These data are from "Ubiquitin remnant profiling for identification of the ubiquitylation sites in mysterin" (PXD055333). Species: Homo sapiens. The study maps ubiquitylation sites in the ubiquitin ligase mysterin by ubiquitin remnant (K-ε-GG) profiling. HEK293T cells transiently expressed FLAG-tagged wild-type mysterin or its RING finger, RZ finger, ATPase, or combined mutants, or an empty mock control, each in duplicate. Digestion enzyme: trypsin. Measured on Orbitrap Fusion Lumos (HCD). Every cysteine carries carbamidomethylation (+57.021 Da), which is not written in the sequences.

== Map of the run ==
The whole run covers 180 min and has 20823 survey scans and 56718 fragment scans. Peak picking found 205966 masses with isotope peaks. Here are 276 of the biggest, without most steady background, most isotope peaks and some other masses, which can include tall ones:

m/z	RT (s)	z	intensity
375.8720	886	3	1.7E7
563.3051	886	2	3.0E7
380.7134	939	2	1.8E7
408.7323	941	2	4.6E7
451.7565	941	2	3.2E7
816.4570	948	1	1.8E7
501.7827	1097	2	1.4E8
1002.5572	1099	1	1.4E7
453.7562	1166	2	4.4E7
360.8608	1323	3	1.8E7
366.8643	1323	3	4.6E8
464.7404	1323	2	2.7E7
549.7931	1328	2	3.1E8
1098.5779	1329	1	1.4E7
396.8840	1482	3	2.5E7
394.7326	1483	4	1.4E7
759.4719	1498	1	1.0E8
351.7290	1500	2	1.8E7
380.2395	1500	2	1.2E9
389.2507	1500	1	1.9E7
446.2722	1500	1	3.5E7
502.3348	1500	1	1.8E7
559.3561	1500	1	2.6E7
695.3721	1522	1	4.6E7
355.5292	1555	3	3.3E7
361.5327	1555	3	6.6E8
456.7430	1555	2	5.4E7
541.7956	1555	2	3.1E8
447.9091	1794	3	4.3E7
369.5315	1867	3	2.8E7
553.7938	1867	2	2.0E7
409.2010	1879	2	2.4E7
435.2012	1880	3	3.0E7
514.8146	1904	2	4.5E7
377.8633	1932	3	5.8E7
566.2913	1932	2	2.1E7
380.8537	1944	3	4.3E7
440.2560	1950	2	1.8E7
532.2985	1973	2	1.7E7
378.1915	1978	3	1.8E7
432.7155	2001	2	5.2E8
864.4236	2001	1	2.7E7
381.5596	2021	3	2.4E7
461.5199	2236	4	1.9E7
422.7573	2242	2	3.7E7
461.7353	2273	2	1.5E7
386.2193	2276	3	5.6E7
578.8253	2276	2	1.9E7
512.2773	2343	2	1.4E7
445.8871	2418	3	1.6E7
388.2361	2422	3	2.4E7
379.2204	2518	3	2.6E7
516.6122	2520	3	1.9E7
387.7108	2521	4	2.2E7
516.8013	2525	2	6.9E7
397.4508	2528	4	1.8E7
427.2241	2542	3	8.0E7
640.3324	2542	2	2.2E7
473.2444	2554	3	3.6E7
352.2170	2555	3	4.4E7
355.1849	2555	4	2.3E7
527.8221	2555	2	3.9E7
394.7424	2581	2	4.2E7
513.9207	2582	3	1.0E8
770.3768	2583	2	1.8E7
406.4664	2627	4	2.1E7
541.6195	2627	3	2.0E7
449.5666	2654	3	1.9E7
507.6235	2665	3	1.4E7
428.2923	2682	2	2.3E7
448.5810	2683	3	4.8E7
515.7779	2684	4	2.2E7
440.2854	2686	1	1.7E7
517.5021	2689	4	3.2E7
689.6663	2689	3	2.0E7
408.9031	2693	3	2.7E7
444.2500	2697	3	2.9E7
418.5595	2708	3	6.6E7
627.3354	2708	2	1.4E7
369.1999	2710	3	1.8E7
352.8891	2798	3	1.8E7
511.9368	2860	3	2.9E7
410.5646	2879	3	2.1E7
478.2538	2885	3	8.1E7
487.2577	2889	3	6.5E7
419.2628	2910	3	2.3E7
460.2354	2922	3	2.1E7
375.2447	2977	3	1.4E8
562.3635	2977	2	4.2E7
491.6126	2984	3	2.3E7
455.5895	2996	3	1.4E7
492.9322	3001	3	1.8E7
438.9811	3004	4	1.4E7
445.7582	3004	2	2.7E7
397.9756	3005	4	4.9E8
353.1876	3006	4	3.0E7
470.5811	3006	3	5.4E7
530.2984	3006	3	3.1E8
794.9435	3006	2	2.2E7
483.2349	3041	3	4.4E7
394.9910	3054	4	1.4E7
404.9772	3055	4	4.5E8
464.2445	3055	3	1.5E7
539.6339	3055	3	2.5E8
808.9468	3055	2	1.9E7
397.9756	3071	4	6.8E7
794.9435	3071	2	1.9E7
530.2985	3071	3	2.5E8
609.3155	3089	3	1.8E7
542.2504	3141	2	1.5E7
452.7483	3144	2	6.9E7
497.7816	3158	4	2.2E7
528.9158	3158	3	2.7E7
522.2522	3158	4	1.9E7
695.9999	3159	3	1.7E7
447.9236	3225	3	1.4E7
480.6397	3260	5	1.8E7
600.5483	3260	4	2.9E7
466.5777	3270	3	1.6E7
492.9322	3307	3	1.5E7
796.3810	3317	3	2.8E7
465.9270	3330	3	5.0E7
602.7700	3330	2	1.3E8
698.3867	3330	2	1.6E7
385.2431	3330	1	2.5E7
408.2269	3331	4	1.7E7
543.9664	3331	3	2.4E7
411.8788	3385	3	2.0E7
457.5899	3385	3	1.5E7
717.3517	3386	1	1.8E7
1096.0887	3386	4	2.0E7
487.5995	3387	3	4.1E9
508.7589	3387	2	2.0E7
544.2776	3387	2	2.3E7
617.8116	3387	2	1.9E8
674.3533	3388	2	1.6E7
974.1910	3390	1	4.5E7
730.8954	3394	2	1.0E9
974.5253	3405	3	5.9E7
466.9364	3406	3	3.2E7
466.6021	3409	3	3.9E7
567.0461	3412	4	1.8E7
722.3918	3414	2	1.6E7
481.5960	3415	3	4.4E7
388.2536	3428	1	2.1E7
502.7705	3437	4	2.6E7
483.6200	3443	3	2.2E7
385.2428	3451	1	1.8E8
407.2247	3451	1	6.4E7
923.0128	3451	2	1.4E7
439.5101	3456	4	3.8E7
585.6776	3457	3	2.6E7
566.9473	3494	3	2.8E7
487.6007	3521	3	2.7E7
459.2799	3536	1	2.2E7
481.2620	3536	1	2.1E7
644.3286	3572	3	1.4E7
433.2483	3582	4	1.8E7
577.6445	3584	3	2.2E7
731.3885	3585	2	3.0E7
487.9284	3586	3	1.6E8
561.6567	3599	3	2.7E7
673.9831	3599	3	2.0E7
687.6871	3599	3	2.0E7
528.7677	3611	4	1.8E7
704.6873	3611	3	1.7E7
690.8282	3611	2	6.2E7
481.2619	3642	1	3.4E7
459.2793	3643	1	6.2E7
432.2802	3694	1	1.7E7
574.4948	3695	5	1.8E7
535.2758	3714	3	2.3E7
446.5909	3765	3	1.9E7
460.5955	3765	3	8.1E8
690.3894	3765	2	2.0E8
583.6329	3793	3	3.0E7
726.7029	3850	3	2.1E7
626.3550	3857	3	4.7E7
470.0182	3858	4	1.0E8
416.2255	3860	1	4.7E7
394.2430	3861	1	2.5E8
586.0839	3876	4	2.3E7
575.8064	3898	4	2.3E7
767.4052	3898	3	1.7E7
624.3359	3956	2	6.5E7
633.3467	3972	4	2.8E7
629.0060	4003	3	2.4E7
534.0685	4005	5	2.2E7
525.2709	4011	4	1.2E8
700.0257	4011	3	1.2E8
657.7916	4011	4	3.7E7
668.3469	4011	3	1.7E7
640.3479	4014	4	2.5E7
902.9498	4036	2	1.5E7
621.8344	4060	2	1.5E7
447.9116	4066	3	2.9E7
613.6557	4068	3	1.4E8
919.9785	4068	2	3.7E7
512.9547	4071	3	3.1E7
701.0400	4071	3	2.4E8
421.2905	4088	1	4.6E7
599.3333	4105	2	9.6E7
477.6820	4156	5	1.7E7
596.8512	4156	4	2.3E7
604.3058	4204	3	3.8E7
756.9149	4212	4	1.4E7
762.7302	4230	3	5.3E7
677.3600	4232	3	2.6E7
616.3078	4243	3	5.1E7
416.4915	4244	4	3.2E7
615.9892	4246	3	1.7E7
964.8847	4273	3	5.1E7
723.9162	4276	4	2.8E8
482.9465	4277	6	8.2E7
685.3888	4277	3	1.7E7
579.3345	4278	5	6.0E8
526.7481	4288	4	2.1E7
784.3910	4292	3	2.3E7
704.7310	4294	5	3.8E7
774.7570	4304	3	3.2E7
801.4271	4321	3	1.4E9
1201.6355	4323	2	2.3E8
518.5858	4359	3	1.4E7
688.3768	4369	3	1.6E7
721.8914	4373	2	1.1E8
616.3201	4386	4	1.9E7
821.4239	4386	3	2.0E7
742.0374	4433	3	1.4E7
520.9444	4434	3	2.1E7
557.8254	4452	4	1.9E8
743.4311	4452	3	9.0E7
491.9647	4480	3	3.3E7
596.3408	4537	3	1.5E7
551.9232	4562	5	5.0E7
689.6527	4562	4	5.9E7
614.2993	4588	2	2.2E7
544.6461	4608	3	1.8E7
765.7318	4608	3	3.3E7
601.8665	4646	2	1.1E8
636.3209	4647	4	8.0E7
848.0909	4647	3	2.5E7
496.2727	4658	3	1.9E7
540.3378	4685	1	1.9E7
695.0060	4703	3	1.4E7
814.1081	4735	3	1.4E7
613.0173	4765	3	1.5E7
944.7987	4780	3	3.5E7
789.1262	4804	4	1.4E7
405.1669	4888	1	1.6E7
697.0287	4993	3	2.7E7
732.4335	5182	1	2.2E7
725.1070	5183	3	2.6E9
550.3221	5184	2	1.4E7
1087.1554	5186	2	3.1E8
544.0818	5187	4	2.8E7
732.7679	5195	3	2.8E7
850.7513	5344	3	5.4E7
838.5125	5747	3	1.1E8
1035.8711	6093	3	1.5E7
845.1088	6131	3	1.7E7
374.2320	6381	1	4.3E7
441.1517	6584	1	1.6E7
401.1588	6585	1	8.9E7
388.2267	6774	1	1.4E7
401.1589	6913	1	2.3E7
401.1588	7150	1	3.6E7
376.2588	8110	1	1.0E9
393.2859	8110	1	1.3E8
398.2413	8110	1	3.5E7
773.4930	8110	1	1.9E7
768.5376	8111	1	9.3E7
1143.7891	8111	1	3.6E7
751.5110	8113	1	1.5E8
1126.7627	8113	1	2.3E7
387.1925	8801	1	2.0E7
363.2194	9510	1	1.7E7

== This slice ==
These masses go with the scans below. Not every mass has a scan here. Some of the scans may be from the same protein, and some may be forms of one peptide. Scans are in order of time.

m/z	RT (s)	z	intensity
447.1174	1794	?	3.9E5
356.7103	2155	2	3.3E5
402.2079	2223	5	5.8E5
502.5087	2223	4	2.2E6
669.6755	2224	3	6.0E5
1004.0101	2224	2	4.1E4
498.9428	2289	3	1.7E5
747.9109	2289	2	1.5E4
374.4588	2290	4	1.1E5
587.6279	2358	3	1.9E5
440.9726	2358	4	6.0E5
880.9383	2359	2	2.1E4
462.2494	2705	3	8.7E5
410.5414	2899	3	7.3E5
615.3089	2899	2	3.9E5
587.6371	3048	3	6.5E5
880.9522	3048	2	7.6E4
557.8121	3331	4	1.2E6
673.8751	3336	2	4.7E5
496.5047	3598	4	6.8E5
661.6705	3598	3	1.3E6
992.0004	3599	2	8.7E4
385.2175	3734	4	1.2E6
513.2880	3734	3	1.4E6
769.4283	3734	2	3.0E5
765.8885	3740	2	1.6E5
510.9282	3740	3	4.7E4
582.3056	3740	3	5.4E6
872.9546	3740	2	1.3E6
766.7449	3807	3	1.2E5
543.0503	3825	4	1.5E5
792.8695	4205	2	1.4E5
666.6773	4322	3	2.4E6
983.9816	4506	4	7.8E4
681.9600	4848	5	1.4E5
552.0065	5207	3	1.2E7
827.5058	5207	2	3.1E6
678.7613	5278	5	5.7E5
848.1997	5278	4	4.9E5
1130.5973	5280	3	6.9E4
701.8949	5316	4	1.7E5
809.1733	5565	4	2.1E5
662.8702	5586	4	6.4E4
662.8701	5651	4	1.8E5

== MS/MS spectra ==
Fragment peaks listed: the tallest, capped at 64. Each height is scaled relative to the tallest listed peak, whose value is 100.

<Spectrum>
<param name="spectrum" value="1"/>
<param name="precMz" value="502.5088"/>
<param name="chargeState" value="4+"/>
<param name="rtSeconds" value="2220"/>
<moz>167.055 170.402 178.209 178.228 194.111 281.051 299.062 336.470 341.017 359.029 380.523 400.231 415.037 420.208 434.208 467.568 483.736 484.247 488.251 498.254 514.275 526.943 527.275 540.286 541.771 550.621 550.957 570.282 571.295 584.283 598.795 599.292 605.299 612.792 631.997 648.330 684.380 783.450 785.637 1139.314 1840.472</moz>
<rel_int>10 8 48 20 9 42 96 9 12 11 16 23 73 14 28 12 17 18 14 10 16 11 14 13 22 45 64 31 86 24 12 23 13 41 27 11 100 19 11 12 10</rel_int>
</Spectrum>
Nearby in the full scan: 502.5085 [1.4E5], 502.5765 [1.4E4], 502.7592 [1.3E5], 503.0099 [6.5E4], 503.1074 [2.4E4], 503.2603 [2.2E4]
Peak labels:
* 400.231 = y3
* 498.254 = parent-NH3^4
* 514.275 = y4
* 526.943 = y14^3
* 527.275 = y14^3 iso1
* 550.621 = y15^3
* 550.957 = y15^3 iso1
* 571.295 = y5
* 612.792 = b10^2
* 684.380 = y6
* 783.450 = y7
Proposed sequence: DK[+114.0429]ADRTQTGHVLGNPQR (high)
Protein: E3 ubiquitin-protein ligase RNF213 (RNF213, Q63HN8)

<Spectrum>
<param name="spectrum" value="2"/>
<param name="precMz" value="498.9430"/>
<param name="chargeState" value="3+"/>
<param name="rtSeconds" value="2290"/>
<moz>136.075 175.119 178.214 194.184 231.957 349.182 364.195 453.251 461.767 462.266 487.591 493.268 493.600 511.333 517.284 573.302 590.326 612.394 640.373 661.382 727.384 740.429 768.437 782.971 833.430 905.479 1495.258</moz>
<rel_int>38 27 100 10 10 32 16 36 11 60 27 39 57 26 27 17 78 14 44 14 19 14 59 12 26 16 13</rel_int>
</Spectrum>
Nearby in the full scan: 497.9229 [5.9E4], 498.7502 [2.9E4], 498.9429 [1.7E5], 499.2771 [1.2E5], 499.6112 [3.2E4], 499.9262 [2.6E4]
Peak labels:
* 175.119 = y1
* 349.182 = y3
* 364.195 = y6^2
* 453.251 = b7^2
* 462.266 = y4
* 493.268 = parent-NH3^3
* 493.600 = parent-NH3^3 iso1
* 511.333 = b4
* 517.284 = b8^2
* 573.302 = y5-NH3
* 590.326 = y5
* 640.373 = b5
* 727.384 = y6
* 768.437 = b6
Proposed sequence: RLLQEQHQLSSR (very high)
Protein: E3 ubiquitin-protein ligase RNF213 (RNF213, Q63HN8)

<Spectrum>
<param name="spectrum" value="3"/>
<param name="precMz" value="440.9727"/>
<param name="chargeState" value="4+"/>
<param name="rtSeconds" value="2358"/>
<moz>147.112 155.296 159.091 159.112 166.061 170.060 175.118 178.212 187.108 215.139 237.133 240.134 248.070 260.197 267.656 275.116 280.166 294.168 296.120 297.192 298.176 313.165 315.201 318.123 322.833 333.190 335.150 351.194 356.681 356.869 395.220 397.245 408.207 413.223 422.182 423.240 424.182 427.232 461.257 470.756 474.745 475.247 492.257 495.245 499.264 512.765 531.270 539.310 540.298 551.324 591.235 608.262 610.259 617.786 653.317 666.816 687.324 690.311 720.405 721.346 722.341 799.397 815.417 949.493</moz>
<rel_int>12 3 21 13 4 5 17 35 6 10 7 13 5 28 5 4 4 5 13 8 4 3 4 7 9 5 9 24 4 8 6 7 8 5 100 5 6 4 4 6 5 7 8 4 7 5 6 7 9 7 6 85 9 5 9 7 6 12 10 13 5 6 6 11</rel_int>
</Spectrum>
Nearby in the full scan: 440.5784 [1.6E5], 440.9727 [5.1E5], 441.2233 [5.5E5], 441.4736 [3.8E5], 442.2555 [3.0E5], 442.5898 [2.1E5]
Peak labels:
* 159.091 = W immonium
* 159.112 = SV-CO internal
* 175.118 = y1
* 187.108 = SV internal
* 237.133 = VH internal
* 248.070 = CS internal
* 267.656 = b5-NH3^2
* 296.120 = y4-NH3^2
* 297.192 = b3-H2O
* 298.176 = b3-NH3
* 315.201 = b3
* 318.123 = y2-NH3
* 335.150 = y2
* 397.245 = b4-NH3
* 422.182 = y3
* 551.324 = b5
* 591.235 = y4-NH3
* 608.262 = y4
* 721.346 = y5
Proposed sequence: KSVVHCSK[+114.0429]IWSCR (high) or K[+114.0429]SVVHCSKIWSCR (very low)
The fragments leave the site open.
Protein: E3 ubiquitin-protein ligase RNF213 (RNF213, Q63HN8)

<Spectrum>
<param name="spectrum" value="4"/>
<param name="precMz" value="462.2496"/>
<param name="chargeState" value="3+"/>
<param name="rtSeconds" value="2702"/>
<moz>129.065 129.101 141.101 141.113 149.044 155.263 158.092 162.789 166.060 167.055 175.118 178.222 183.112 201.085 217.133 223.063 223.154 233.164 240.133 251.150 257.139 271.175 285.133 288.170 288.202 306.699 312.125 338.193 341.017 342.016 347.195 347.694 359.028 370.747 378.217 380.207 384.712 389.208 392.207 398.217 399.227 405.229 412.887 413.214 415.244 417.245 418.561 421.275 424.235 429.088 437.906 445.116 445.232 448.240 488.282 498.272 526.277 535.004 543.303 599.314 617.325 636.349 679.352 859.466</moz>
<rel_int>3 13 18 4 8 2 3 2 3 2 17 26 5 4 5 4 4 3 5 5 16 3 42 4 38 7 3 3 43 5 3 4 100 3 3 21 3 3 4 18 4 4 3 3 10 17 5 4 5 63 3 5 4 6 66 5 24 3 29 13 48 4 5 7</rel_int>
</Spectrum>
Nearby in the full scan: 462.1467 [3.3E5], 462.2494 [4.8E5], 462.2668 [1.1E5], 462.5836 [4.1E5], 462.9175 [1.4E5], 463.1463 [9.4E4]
Peak labels:
* 158.092 = y1-NH3
* 175.118 = y1
* 201.085 = EA internal
* 257.139 = a2
* 271.175 = y2-NH3
* 285.133 = b2
* 288.202 = y2
* 380.207 = b3-H2O
* 384.712 = b5^2
* 398.217 = b3
* 417.245 = y3
* 488.282 = y4
* 526.277 = b4
* 599.314 = y5-H2O
* 617.325 = y5
* 859.466 = y6
Proposed sequence: HFLQK[+114.0429]EAELR (very high)
Protein: E3 ubiquitin-protein ligase RNF213 (RNF213, Q63HN8)

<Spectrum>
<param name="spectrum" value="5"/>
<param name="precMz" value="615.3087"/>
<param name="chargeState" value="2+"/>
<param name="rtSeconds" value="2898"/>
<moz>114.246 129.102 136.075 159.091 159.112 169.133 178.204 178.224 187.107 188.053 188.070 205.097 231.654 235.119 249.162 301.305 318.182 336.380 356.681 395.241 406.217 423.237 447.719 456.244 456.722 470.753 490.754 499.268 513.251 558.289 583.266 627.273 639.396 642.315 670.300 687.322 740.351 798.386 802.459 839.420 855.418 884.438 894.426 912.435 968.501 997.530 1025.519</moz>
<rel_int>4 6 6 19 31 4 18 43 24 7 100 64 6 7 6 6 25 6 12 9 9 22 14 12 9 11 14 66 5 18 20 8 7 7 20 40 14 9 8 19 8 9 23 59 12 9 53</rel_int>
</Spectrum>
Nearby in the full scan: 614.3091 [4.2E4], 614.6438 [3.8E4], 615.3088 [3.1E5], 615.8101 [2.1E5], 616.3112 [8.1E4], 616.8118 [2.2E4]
Peak labels:
* 159.091 = W immonium
* 159.112 = a2
* 187.107 = b2
* 205.097 = y1
* 318.182 = y2
* 395.241 = a4
* 423.237 = b4
* 447.719 = b7-H2O^2
* 456.722 = b7^2
* 513.251 = y7-H2O^2
* 583.266 = b5
* 670.300 = b6
* 884.438 = a7
* 894.426 = b7-H2O
* 912.435 = b7
* 997.530 = a8
* 1025.519 = b8
Proposed sequence: SVVHCSK[+114.0429]IW (very high)
Protein: E3 ubiquitin-protein ligase RNF213 (RNF213, Q63HN8)

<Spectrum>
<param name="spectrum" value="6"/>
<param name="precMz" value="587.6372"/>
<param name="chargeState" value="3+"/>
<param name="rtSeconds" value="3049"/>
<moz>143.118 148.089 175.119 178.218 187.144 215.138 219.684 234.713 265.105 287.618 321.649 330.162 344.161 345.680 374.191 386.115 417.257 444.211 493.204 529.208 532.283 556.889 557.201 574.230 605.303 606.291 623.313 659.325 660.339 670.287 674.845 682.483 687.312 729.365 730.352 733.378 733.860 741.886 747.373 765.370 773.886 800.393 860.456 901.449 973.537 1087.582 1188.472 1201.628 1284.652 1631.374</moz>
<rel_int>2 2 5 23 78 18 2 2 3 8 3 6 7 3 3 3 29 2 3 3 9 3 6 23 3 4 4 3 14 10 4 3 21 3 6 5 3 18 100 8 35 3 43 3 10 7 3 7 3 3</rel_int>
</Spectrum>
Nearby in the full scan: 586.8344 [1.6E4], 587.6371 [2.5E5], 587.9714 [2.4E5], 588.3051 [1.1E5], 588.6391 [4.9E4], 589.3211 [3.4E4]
Peak labels:
* 175.119 = y1
* 187.144 = a2
* 215.138 = b2
* 374.191 = y5^2
* 417.257 = y2
* 444.211 = ISQD internal
* 532.283 = y3
* 574.230 = PTM[+15.9949]NN internal
* 660.339 = y4
* 687.312 = PTM[+15.9949]NNL internal
* 729.365 = y5-H2O
* 730.352 = y5-NH3
* 741.886 = y12-CH4SO^2
* 747.373 = y5
* 765.370 = y12-NH3^2
* 773.886 = y12^2
* 860.456 = y6
* 901.449 = b8
* 973.537 = y7
* 1087.582 = y8
* 1201.628 = y9
Proposed sequence: TLPTM[+15.9949]NNLISQDK[+114.0429]R (very high)
Protein: E3 ubiquitin-protein ligase RNF213 (RNF213, Q63HN8)

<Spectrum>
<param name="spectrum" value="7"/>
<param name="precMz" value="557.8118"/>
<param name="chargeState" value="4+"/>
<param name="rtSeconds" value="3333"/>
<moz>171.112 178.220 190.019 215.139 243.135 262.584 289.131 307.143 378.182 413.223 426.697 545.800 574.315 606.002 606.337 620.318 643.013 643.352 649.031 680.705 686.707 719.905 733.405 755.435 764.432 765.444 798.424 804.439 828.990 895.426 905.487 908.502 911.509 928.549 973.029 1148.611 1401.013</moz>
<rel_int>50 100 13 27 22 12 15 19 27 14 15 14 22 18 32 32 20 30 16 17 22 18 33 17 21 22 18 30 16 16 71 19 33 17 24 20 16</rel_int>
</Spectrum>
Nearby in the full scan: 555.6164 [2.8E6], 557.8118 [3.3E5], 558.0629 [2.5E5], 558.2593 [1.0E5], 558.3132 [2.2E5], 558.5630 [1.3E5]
Peak labels:
* 171.112 = b2
* 215.139 = LE-CO internal
* 243.135 = LE internal
* 289.131 = y2-H2O
* 307.143 = y2
* 378.182 = y3
* 574.315 = y8^2
* 606.002 = y14^3
* 606.337 = y14^3 iso1
* 620.318 = y4
* 686.707 = y16^3
* 733.405 = y5
* 755.435 = y12-H2O^2
* 764.432 = y12^2
* 798.424 = b7
* 804.439 = y6
* 905.487 = y7
* 908.502 = y14^2
* 911.509 = b8
* 973.029 = y15^2
Proposed sequence: AVLECKPLGIK[+114.0429]TALK[+114.0429]ACK (high)
Protein: E3 ubiquitin-protein ligase RNF213 (RNF213, Q63HN8)

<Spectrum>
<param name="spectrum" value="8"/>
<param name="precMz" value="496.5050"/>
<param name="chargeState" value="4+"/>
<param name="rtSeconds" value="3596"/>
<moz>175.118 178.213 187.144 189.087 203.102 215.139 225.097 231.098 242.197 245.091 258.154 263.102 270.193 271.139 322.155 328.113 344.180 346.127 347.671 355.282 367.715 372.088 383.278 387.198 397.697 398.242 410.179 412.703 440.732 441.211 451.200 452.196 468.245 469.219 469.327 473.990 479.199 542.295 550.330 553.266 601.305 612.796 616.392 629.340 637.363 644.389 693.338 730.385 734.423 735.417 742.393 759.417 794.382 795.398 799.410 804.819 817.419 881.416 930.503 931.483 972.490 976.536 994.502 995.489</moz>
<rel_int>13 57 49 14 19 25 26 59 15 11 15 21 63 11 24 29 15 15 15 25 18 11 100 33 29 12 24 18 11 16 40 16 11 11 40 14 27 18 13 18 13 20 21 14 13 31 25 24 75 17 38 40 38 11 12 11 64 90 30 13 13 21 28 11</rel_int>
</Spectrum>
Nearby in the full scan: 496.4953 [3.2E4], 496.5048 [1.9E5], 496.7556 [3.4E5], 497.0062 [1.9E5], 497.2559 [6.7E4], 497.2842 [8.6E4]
Peak labels:
* 175.118 = y1
* 242.197 = a2
* 258.154 = y2-CH4SO
* 270.193 = b2
* 322.155 = y2
* 328.113 = DTE-H2O internal
* 344.180 = TEL internal
* 346.127 = DTE internal
* 355.282 = a3
* 383.278 = b3
* 387.198 = y3-CH4SO
* 397.697 = y5^2
* 441.211 = y6^2
* 451.200 = y3
* 553.266 = y8-H2O^2
* 612.796 = y9^2
* 616.392 = a5
* 629.340 = y4-CH4SO
* 644.389 = b5
* 693.338 = y4
* 730.385 = y5-CH4SO
* 742.393 = b6-NH3
* 759.417 = b6
* 794.382 = y5
* 817.419 = y6-CH4SO
* 881.416 = y6
* 930.503 = y7-CH4SO
* 972.490 = b8-NH3
* 994.502 = y7
Proposed sequence: RLLNFDTELSTK[+114.0429]EM[+15.9949]R (very high)
Protein: E3 ubiquitin-protein ligase RNF213 (RNF213, Q63HN8)

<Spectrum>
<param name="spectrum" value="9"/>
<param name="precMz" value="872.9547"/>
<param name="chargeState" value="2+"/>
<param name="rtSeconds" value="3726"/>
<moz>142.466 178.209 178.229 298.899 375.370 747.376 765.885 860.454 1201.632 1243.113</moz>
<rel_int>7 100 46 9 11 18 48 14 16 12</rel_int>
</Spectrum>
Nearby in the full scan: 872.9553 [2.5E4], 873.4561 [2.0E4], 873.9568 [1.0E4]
Compared with scan 6, the neutral mass is about 15.99 Da lighter. The peaks in common include scan 6's y5, y6 and y9. Shifted by that mass, divided by the ion's charge: that scan's y12^2 to 765.885.
Peak labels:
* 747.376 = y5
* 765.885 = y12^2
* 860.454 = y6
* 1201.632 = y9
Proposed sequence: TLPTMNNLISQDK[+114.0429]R (high)
Protein: E3 ubiquitin-protein ligase RNF213 (RNF213, Q63HN8)

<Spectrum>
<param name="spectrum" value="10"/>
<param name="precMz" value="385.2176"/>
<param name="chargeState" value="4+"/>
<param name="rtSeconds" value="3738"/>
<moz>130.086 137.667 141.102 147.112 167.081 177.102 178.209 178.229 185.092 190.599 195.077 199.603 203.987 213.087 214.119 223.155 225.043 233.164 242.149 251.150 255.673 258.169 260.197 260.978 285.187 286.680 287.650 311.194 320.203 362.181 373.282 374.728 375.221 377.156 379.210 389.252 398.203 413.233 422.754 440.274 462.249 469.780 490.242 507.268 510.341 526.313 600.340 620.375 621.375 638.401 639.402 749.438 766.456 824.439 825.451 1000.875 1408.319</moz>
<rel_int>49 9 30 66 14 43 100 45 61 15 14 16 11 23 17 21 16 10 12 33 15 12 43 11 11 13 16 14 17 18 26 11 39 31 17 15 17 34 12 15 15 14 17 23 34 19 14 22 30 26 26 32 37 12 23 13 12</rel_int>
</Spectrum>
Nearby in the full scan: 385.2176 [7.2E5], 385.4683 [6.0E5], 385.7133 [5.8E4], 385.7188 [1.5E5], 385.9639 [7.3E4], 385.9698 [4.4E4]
Peak labels:
* 130.086 = y1-NH3
* 147.112 = y1
* 185.092 = a2
* 195.077 = b2-H2O
* 213.087 = b2
* 255.673 = y4^2
* 260.197 = y2
* 311.194 = y5-NH3^2
* 373.282 = y3
* 375.221 = y6-NH3^2
* 379.210 = QHI internal
* 440.274 = y7^2
* 507.268 = LQQH internal
* 510.341 = y4
* 621.375 = y5-NH3
* 638.401 = y5
* 749.438 = y6-NH3
* 766.456 = y6
Proposed sequence: DPK[+114.0429]GFLQQHILK (very high)
Protein: E3 ubiquitin-protein ligase RNF213 (RNF213, Q63HN8)

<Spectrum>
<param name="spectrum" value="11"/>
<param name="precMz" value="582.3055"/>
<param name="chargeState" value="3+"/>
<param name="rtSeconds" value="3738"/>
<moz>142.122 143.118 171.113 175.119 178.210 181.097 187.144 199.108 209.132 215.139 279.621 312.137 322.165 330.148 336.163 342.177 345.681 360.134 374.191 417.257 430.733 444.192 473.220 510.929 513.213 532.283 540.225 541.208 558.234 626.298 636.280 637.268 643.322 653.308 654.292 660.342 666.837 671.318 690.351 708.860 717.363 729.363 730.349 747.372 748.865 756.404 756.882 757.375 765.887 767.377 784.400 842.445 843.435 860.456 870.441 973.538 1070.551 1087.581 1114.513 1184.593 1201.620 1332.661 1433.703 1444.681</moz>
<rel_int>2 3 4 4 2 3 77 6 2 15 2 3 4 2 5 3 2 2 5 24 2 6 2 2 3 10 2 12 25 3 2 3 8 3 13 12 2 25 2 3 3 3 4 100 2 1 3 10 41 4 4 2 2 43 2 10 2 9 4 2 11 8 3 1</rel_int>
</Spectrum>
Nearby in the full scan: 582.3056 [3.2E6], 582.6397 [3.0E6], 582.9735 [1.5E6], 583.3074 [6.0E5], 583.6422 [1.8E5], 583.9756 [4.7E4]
The same neutral mass as scan 9, in a different charge state and at about the same time. The peaks in common include scan 9's y5, y6, y9 and y12^2.
Peak labels:
* 171.113 = PT-CO internal
* 175.119 = y1
* 181.097 = PT-H2O internal
* 187.144 = a2
* 199.108 = PT internal
* 209.132 = y2^2
* 215.139 = b2
* 312.137 = PTM-H2O internal
* 322.165 = y4-NH3^2
* 330.148 = PTM internal
* 342.177 = NNL internal
* 360.134 = MNN internal
* 374.191 = y5^2
* 417.257 = y2
* 430.733 = y6^2
* 444.192 = PTMN internal
* 473.220 = MNNL internal
* 510.929 = y12^3
* 532.283 = y3
* 558.234 = PTMNN internal
* 643.322 = y4-NH3
* 660.342 = y4
* 666.837 = y10^2
* 671.318 = PTMNNL internal
* 717.363 = y11^2
* 729.363 = y5-H2O
* 730.349 = y5-NH3
* 747.372 = y5
* 756.882 = y12-H2O^2
* 757.375 = y12-NH3^2
* 765.887 = y12^2
* 842.445 = y6-H2O
* 843.435 = y6-NH3
* 860.456 = y6
* 973.538 = y7
* 1070.551 = y8-NH3
* 1087.581 = y8
* 1184.593 = y9-NH3
* 1201.620 = y9
* 1332.661 = y10
* 1433.703 = y11
Proposed sequence: TLPTMNNLISQDK[+114.0429]R (very high)
Protein: E3 ubiquitin-protein ligase RNF213 (RNF213, Q63HN8)

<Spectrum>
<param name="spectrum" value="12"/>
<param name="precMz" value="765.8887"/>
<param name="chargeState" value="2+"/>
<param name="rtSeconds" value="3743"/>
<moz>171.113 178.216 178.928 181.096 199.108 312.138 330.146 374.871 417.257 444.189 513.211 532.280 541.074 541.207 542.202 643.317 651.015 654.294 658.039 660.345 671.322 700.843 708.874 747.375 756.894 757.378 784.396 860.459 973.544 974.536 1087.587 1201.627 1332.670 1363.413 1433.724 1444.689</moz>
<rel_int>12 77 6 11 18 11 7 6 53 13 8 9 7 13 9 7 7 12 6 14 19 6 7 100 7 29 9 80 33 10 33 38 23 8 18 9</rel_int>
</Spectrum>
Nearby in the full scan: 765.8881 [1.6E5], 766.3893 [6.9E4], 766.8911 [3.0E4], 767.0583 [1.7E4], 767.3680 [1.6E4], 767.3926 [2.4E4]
Against scan 11, the neutral mass is about 214.13 Da lighter. The two peak together, so the shorter may have broken off the longer in the ion source. Recurring here: that scan's y4, y5, y6, y7, y8, y9, y10 and y11.
Peak labels:
* 171.113 = a2
* 181.096 = b2-H2O
* 199.108 = b2
* 312.138 = b3-H2O
* 330.146 = b3
* 417.257 = y2
* 444.189 = b4
* 532.280 = y3
* 541.207 = b5-NH3
* 643.317 = y4-NH3
* 654.294 = b6-NH3
* 660.345 = y4
* 671.322 = b6
* 747.375 = y5
* 756.894 = parent-H2O^2
* 757.378 = parent-NH3^2
* 784.396 = b7
* 860.459 = y6
* 973.544 = y7
* 1087.587 = y8
* 1201.627 = y9
* 1332.670 = y10
* 1433.724 = y11
Proposed sequence: PTMNNLISQDK[+114.0429]R (very high)
Protein: E3 ubiquitin-protein ligase RNF213 (RNF213, Q63HN8)

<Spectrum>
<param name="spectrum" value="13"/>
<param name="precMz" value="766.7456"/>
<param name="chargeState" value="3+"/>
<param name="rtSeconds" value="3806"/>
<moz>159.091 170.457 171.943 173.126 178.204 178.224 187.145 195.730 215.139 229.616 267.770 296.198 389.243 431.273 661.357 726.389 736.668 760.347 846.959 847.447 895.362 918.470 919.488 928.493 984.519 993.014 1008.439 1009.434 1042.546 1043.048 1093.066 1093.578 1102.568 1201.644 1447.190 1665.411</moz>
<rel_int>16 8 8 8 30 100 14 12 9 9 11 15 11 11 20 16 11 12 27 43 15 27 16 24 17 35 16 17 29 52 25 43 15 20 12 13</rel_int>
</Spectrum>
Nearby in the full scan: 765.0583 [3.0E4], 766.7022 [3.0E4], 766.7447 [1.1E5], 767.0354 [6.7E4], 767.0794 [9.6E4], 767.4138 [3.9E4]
Peak labels:
* 187.145 = a2
* 215.139 = b2
* 296.198 = b3-H2O
* 726.389 = y11^2
* 846.959 = y13^2
* 847.447 = b7
* 919.488 = y14-H2O^2
* 928.493 = y14^2
* 984.519 = b8
* 993.014 = y15^2
* 1042.546 = y16^2
* 1043.048 = y16^2 iso1
* 1093.066 = y17^2
* 1102.568 = y8
* 1201.644 = y9
Proposed sequence: ITVEYLQHIVEQK[+114.0429]NGKER (low) or ITVEYLQHIVEQKNGK[+114.0429]ER (low)
The fragments leave the site open.
Protein: E3 ubiquitin-protein ligase RNF213 (RNF213, Q63HN8)

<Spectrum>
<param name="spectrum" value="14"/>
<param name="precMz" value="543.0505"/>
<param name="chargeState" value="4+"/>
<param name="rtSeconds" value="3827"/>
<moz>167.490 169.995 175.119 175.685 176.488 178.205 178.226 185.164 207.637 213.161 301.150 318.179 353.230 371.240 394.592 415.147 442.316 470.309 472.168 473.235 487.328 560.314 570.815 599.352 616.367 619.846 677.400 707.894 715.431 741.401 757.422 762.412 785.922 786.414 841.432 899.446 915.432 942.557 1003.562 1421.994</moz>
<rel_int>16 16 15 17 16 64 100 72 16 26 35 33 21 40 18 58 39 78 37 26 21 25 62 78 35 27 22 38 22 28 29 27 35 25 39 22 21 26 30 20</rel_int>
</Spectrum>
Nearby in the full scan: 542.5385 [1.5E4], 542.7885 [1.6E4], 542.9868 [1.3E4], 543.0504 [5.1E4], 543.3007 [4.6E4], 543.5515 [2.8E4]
Peak labels:
* 185.164 = IV-CO internal
* 213.161 = IV internal
* 301.150 = y3-NH3
* 318.179 = y3
* 353.230 = b3-H2O
* 371.240 = b3
* 442.316 = a4
* 470.309 = b4
* 560.314 = y4
* 570.815 = b9^2
* 599.352 = b5
* 741.401 = b12^2
* 762.412 = b6
* 785.922 = y12^2
* 841.432 = y13-H2O^2
* 899.446 = y7-NH3
* 1003.562 = b8
Proposed sequence: RITVEYLQHIVEQK[+114.0429]NGK (low) or RITVEYLQHIVEQKNGK[+114.0429] (very low)
The fragments leave the site open.
Protein: E3 ubiquitin-protein ligase RNF213 (RNF213, Q63HN8)

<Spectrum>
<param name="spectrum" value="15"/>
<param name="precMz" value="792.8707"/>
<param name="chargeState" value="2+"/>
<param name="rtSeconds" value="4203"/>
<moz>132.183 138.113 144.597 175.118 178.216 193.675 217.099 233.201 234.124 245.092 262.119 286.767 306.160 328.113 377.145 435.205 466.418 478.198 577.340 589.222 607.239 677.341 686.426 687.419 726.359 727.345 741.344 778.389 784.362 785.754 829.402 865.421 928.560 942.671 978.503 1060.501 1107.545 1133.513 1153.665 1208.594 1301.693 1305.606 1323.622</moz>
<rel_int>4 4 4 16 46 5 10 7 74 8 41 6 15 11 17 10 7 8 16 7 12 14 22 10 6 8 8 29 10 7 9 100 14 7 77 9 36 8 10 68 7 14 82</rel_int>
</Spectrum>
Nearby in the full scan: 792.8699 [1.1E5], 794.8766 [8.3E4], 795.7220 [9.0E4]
Peak labels:
* 175.118 = y1
* 234.124 = a2
* 245.092 = b2-NH3
* 262.119 = b2
* 306.160 = y2
* 377.145 = b3
* 435.205 = y3
* 478.198 = b4
* 589.222 = b5-H2O
* 607.239 = b5
* 677.341 = y4
* 727.345 = y11-NH3^2
* 778.389 = y5
* 784.362 = parent-NH3^2
* 865.421 = y6
* 978.503 = y7
* 1107.545 = y8
* 1133.513 = b9-NH3
* 1208.594 = y9
* 1305.606 = y10-H2O
* 1323.622 = y10
Proposed sequence: NFDTELSTK[+114.0429]EMR (very high)
Protein: E3 ubiquitin-protein ligase RNF213 (RNF213, Q63HN8)

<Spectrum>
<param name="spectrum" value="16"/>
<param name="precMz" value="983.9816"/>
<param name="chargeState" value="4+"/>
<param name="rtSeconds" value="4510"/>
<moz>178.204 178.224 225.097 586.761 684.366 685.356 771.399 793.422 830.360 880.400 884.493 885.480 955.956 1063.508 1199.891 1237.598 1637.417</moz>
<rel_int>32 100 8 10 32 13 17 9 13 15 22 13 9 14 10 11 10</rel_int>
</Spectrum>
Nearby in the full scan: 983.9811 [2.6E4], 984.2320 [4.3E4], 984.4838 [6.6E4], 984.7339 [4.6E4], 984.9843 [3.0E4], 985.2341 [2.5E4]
Peak labels:
* 225.097 = b2
* 684.366 = y6
* 771.399 = y7
* 830.360 = b15^2
Proposed sequence: SHNASLHPTPEQCEAVSK[+114.0429]FIGECK[+114.0429]ILSPPDISR (very low)
Protein: E3 ubiquitin-protein ligase RNF213 (RNF213, Q63HN8), if the peptide is right

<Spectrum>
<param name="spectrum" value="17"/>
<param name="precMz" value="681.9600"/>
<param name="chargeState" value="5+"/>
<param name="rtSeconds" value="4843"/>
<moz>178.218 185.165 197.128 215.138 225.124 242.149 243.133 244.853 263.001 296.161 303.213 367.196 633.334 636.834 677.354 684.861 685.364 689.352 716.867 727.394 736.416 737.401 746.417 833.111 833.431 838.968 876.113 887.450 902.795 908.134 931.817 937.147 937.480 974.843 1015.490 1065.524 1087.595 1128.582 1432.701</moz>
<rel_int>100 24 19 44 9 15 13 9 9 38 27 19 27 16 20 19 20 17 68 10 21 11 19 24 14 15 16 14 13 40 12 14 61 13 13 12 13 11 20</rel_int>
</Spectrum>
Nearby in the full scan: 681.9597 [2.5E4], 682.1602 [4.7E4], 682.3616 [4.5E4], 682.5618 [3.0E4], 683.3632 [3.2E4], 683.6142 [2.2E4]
Peak labels:
* 215.138 = a2
* 225.124 = b2-H2O
* 242.149 = AAV internal
* 243.133 = b2
* 296.161 = b3-H2O
* 303.213 = y2
* 367.196 = b4-H2O
* 633.334 = y5
* 716.867 = y12^2
* 746.417 = y6
* 887.450 = b23^3
* 908.134 = y22^3
* 937.147 = y23^3
* 974.843 = y24^3
* 1087.595 = y9
* 1432.701 = y12
Proposed sequence: EIAAVISPELEHLDK[+114.0429]TLPTM[+15.9949]NNLISQDKR (high)
Protein: E3 ubiquitin-protein ligase RNF213 (RNF213, Q63HN8)

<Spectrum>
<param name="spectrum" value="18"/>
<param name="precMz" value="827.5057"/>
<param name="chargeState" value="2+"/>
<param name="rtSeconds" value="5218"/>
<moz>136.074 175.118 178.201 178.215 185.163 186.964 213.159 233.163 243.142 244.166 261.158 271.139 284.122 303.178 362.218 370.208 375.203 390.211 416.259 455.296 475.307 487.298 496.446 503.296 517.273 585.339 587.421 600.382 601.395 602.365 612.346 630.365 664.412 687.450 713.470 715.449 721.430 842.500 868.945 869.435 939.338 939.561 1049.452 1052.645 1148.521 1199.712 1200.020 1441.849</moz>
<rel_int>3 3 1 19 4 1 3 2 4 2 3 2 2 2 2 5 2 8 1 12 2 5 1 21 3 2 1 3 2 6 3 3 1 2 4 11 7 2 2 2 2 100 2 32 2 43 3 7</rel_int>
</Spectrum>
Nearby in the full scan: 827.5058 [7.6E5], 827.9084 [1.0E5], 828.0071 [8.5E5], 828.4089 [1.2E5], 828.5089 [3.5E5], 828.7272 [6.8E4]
Peak labels:
* 175.118 = y1
* 185.163 = a2
* 213.159 = b2
* 233.163 = FL-CO internal
* 261.158 = FL internal
* 303.178 = y2
* 362.218 = K[+114.0429]F-CO internal
* 390.211 = K[+114.0429]F internal
* 416.259 = y3
* 455.296 = b3
* 487.298 = y4
* 503.296 = K[+114.0429]FL internal
* 585.339 = b4-NH3
* 600.382 = y5
* 602.365 = b4
* 687.450 = a5
* 713.470 = y6
* 715.449 = b5
* 721.430 = y11^2
* 842.500 = y7
* 939.561 = y8
* 1052.645 = y9
* 1199.712 = y10
* 1441.849 = y11
Proposed sequence: LVK[+114.0429]FLPEILALQR (very high)
Protein: E3 ubiquitin-protein ligase RNF213 (RNF213, Q63HN8)

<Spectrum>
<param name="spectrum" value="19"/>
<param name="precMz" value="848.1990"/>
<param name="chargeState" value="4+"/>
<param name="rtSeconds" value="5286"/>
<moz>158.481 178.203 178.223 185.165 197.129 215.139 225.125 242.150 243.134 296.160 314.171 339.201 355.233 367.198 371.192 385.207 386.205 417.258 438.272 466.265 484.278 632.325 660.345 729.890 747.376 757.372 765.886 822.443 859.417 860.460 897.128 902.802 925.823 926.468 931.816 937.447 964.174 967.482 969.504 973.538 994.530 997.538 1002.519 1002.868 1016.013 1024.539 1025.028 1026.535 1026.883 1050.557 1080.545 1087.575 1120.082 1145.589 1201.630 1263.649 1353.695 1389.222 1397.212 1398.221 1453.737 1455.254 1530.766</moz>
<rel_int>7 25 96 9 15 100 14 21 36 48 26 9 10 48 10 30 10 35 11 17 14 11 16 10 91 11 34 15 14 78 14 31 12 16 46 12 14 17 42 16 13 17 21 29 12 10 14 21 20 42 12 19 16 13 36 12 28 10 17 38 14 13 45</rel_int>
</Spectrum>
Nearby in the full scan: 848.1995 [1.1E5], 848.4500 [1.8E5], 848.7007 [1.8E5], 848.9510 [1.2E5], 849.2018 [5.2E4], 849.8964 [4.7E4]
Relative to scan 17, the neutral mass is about 16.00 Da lighter. Shared peaks include that scan's b2. Moved by the same mass, divided by the ion's charge: that scan's y22^3 to 902.802, y23^3 to 931.816, y24^3 to 969.504.
Peak labels:
* 215.139 = a2
* 225.125 = b2-H2O
* 242.150 = AAV internal
* 243.134 = b2
* 296.160 = b3-H2O
* 314.171 = b3
* 355.233 = IAAV internal
* 367.198 = b4-H2O
* 385.207 = b4
* 417.258 = y2
* 466.265 = b5-H2O
* 484.278 = b5
* 660.345 = y4
* 747.376 = y5
* 757.372 = y12-NH3^2
* 765.886 = y12^2
* 822.443 = y13^2
* 860.460 = y6
* 902.802 = y22^3
* 931.816 = y23^3
* 969.504 = y24^3
* 973.538 = y7
* 994.530 = y16^2
* 1002.519 = y25^3
* 1087.575 = y8
* 1201.630 = y9
* 1353.695 = y22^2
* 1397.212 = y23^2
* 1453.737 = y24^2
* 1530.766 = y12
Proposed sequence: EIAAVISPELEHLDKTLPTMNNLISQDK[+114.0429]R (very high)
Protein: E3 ubiquitin-protein ligase RNF213 (RNF213, Q63HN8)

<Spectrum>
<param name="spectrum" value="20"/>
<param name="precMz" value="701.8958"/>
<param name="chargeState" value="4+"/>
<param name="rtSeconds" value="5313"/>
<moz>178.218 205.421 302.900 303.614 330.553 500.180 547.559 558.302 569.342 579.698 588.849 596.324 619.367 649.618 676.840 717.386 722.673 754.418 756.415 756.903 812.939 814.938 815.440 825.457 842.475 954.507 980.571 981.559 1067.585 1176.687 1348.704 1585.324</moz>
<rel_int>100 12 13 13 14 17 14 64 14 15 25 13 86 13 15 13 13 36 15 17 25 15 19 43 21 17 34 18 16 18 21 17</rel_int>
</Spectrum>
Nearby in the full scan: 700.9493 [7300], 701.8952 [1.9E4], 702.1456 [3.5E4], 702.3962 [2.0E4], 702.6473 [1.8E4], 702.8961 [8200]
Peak labels:
* 558.302 = b5
* 588.849 = y10^2
* 619.367 = y5
* 754.418 = b7
* 756.415 = y13^2
* 812.939 = y14^2
* 814.938 = b14^2
* 815.440 = b14^2 iso1
* 825.457 = b8
* 954.507 = b17-H2O^2
* 980.571 = y8
* 981.559 = y16-H2O^2
* 1067.585 = b9
* 1176.687 = y10
Proposed sequence: RISSNPVAK[+114.0429]IIYGDPVTFLPHLPR (high)
Protein: E3 ubiquitin-protein ligase RNF213 (RNF213, Q63HN8)

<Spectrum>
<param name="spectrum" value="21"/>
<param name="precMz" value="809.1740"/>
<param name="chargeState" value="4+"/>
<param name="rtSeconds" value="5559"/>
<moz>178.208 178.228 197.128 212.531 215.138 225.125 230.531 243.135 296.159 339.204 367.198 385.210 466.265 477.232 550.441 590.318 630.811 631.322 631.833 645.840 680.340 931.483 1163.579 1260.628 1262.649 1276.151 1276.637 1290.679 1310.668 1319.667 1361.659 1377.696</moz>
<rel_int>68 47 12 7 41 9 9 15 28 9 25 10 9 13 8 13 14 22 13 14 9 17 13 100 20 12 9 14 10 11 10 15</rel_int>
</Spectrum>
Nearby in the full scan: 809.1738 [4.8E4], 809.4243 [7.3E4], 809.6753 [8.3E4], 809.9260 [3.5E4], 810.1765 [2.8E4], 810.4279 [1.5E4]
Compared with scan 19, the neutral mass is about 156.10 Da lighter. The peaks in common include that scan's b2 and b4. Moved by the same mass: scan 19's y8 to 931.483.
Peak labels:
* 215.138 = a2
* 225.125 = b2-H2O
* 243.135 = b2
* 296.159 = b3-H2O
* 367.198 = b4-H2O
* 385.210 = b4
* 466.265 = b5-H2O
* 477.232 = y4
* 590.318 = y5
* 931.483 = y8
* 1163.579 = y10
* 1260.628 = y11
Proposed sequence: EIAAVISPELEHLDK[+114.0429]TLPTMNNLISQDK (high)
Protein: E3 ubiquitin-protein ligase RNF213 (RNF213, Q63HN8)

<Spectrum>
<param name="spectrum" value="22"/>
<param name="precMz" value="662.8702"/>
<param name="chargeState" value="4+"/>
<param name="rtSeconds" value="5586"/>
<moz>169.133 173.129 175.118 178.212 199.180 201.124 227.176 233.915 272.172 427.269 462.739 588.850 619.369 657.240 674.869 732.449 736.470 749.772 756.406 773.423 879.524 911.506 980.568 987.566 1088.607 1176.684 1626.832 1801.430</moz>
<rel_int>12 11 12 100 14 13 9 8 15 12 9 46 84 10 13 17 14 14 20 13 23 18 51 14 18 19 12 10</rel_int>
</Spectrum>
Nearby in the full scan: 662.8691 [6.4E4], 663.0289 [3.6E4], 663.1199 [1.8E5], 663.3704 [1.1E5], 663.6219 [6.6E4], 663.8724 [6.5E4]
Compared with scan 20, the neutral mass is about 156.10 Da lighter. The peaks in common include that scan's y5, y8, y10, y10^2 and y13^2.
Peak labels:
* 173.129 = a2
* 175.118 = y1
* 199.180 = II-CO internal
* 201.124 = b2
* 227.176 = II internal
* 272.172 = y2
* 427.269 = AK[+114.0429]I internal
* 588.850 = y10^2
* 619.369 = y5
* 674.869 = y12^2
* 732.449 = y6
* 736.470 = PVAK[+114.0429]II internal
* 749.772 = y19^3
* 756.406 = y13^2
* 879.524 = y7
* 911.506 = b8
* 980.568 = y8
* 1176.684 = y10
Proposed sequence: ISSNPVAK[+114.0429]IIYGDPVTFLPHLPR (very high)
Protein: E3 ubiquitin-protein ligase RNF213 (RNF213, Q63HN8)

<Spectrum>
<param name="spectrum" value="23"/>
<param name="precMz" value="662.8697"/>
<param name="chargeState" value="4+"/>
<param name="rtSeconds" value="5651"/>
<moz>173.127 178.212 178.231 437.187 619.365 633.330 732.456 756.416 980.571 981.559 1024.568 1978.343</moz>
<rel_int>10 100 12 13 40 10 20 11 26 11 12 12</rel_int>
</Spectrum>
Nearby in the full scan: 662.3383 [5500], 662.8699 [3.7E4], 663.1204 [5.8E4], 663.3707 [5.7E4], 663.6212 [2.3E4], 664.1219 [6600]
The same precursor as scan 22. The peaks in common include scan 22's y5, y6, y8 and y13^2.
Peak labels:
* 173.127 = a2
* 619.365 = y5
* 732.456 = y6
* 756.416 = y13^2
* 980.571 = y8
* 981.559 = y16-H2O^2
* 1024.568 = b9
Proposed sequence: ISSNPVAK[+114.0429]IIYGDPVTFLPHLPR (low)
Protein: E3 ubiquitin-protein ligase RNF213 (RNF213, Q63HN8), if the peptide is right

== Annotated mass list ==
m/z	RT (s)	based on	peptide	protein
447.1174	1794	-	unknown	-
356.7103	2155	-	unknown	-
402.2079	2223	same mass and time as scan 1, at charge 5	DK[+114.0429]ADRTQTGHVLGNPQR	RNF213
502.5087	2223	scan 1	DK[+114.0429]ADRTQTGHVLGNPQR	RNF213
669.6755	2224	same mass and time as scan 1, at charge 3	DK[+114.0429]ADRTQTGHVLGNPQR	RNF213
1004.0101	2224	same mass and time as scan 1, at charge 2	DK[+114.0429]ADRTQTGHVLGNPQR	RNF213
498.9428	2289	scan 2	RLLQEQHQLSSR	RNF213
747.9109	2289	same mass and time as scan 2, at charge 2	RLLQEQHQLSSR	RNF213
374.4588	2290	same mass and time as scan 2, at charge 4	RLLQEQHQLSSR	RNF213
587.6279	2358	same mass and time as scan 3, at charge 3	KSVVHCSK[+114.0429]IWSCR (site uncertain)	RNF213
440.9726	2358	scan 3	KSVVHCSK[+114.0429]IWSCR (site uncertain)	RNF213
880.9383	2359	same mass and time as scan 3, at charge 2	KSVVHCSK[+114.0429]IWSCR (site uncertain)	RNF213
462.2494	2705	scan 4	HFLQK[+114.0429]EAELR	RNF213
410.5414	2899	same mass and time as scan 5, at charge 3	SVVHCSK[+114.0429]IW	RNF213
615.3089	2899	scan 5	SVVHCSK[+114.0429]IW	RNF213
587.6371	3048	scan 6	TLPTM[+15.9949]NNLISQDK[+114.0429]R	RNF213
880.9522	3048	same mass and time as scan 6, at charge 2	TLPTM[+15.9949]NNLISQDK[+114.0429]R	RNF213
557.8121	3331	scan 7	AVLECKPLGIK[+114.0429]TALK[+114.0429]ACK	RNF213
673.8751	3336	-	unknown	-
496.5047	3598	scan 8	RLLNFDTELSTK[+114.0429]EM[+15.9949]R	RNF213
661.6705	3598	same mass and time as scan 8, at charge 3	RLLNFDTELSTK[+114.0429]EM[+15.9949]R	RNF213
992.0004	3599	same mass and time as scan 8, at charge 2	RLLNFDTELSTK[+114.0429]EM[+15.9949]R	RNF213
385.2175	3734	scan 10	DPK[+114.0429]GFLQQHILK	RNF213
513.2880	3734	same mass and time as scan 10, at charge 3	DPK[+114.0429]GFLQQHILK	RNF213
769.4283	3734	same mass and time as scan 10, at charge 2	DPK[+114.0429]GFLQQHILK	RNF213
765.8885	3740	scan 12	PTMNNLISQDK[+114.0429]R	RNF213
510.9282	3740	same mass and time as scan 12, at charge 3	PTMNNLISQDK[+114.0429]R	RNF213
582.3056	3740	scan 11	TLPTMNNLISQDK[+114.0429]R	RNF213
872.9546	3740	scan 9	TLPTMNNLISQDK[+114.0429]R	RNF213
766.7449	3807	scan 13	ITVEYLQHIVEQK[+114.0429]NGKER (site uncertain)	RNF213
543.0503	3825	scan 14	RITVEYLQHIVEQK[+114.0429]NGK (site uncertain)	RNF213
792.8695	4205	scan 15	NFDTELSTK[+114.0429]EMR	RNF213
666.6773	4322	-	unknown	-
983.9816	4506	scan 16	SHNASLHPTPEQCEAVSK[+114.0429]FIGECK[+114.0429]ILSPPDISR (only a guess)	RNF213, if the peptide is right
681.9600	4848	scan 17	EIAAVISPELEHLDK[+114.0429]TLPTM[+15.9949]NNLISQDKR	RNF213
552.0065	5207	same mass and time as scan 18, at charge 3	LVK[+114.0429]FLPEILALQR	RNF213
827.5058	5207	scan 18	LVK[+114.0429]FLPEILALQR	RNF213
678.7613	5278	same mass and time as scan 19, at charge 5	EIAAVISPELEHLDKTLPTMNNLISQDK[+114.0429]R	RNF213
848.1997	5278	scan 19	EIAAVISPELEHLDKTLPTMNNLISQDK[+114.0429]R	RNF213
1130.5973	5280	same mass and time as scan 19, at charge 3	EIAAVISPELEHLDKTLPTMNNLISQDK[+114.0429]R	RNF213
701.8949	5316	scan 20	RISSNPVAK[+114.0429]IIYGDPVTFLPHLPR	RNF213
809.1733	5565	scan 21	EIAAVISPELEHLDK[+114.0429]TLPTMNNLISQDK	RNF213
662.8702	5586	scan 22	ISSNPVAK[+114.0429]IIYGDPVTFLPHLPR	RNF213
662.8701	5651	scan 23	ISSNPVAK[+114.0429]IIYGDPVTFLPHLPR (uncertain)	RNF213, if the peptide is right

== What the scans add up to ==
- Scans 1, 2, 3, 4, 5, 6, 7, 8, 9, 10, 11, 12, 13, 14, 15, 17, 18, 19, 20, 21 and 22: 18 peptides of E3 ubiquitin-protein ligase RNF213 (RNF213, Q63HN8). These scans cover residues 4344-4361, 4548-4564, 4611-4622, 4648-4674, 4680-4744, 4746-4764 and 4770-4792 of its 5207 residues. Scans 16 and 23 may belong here too.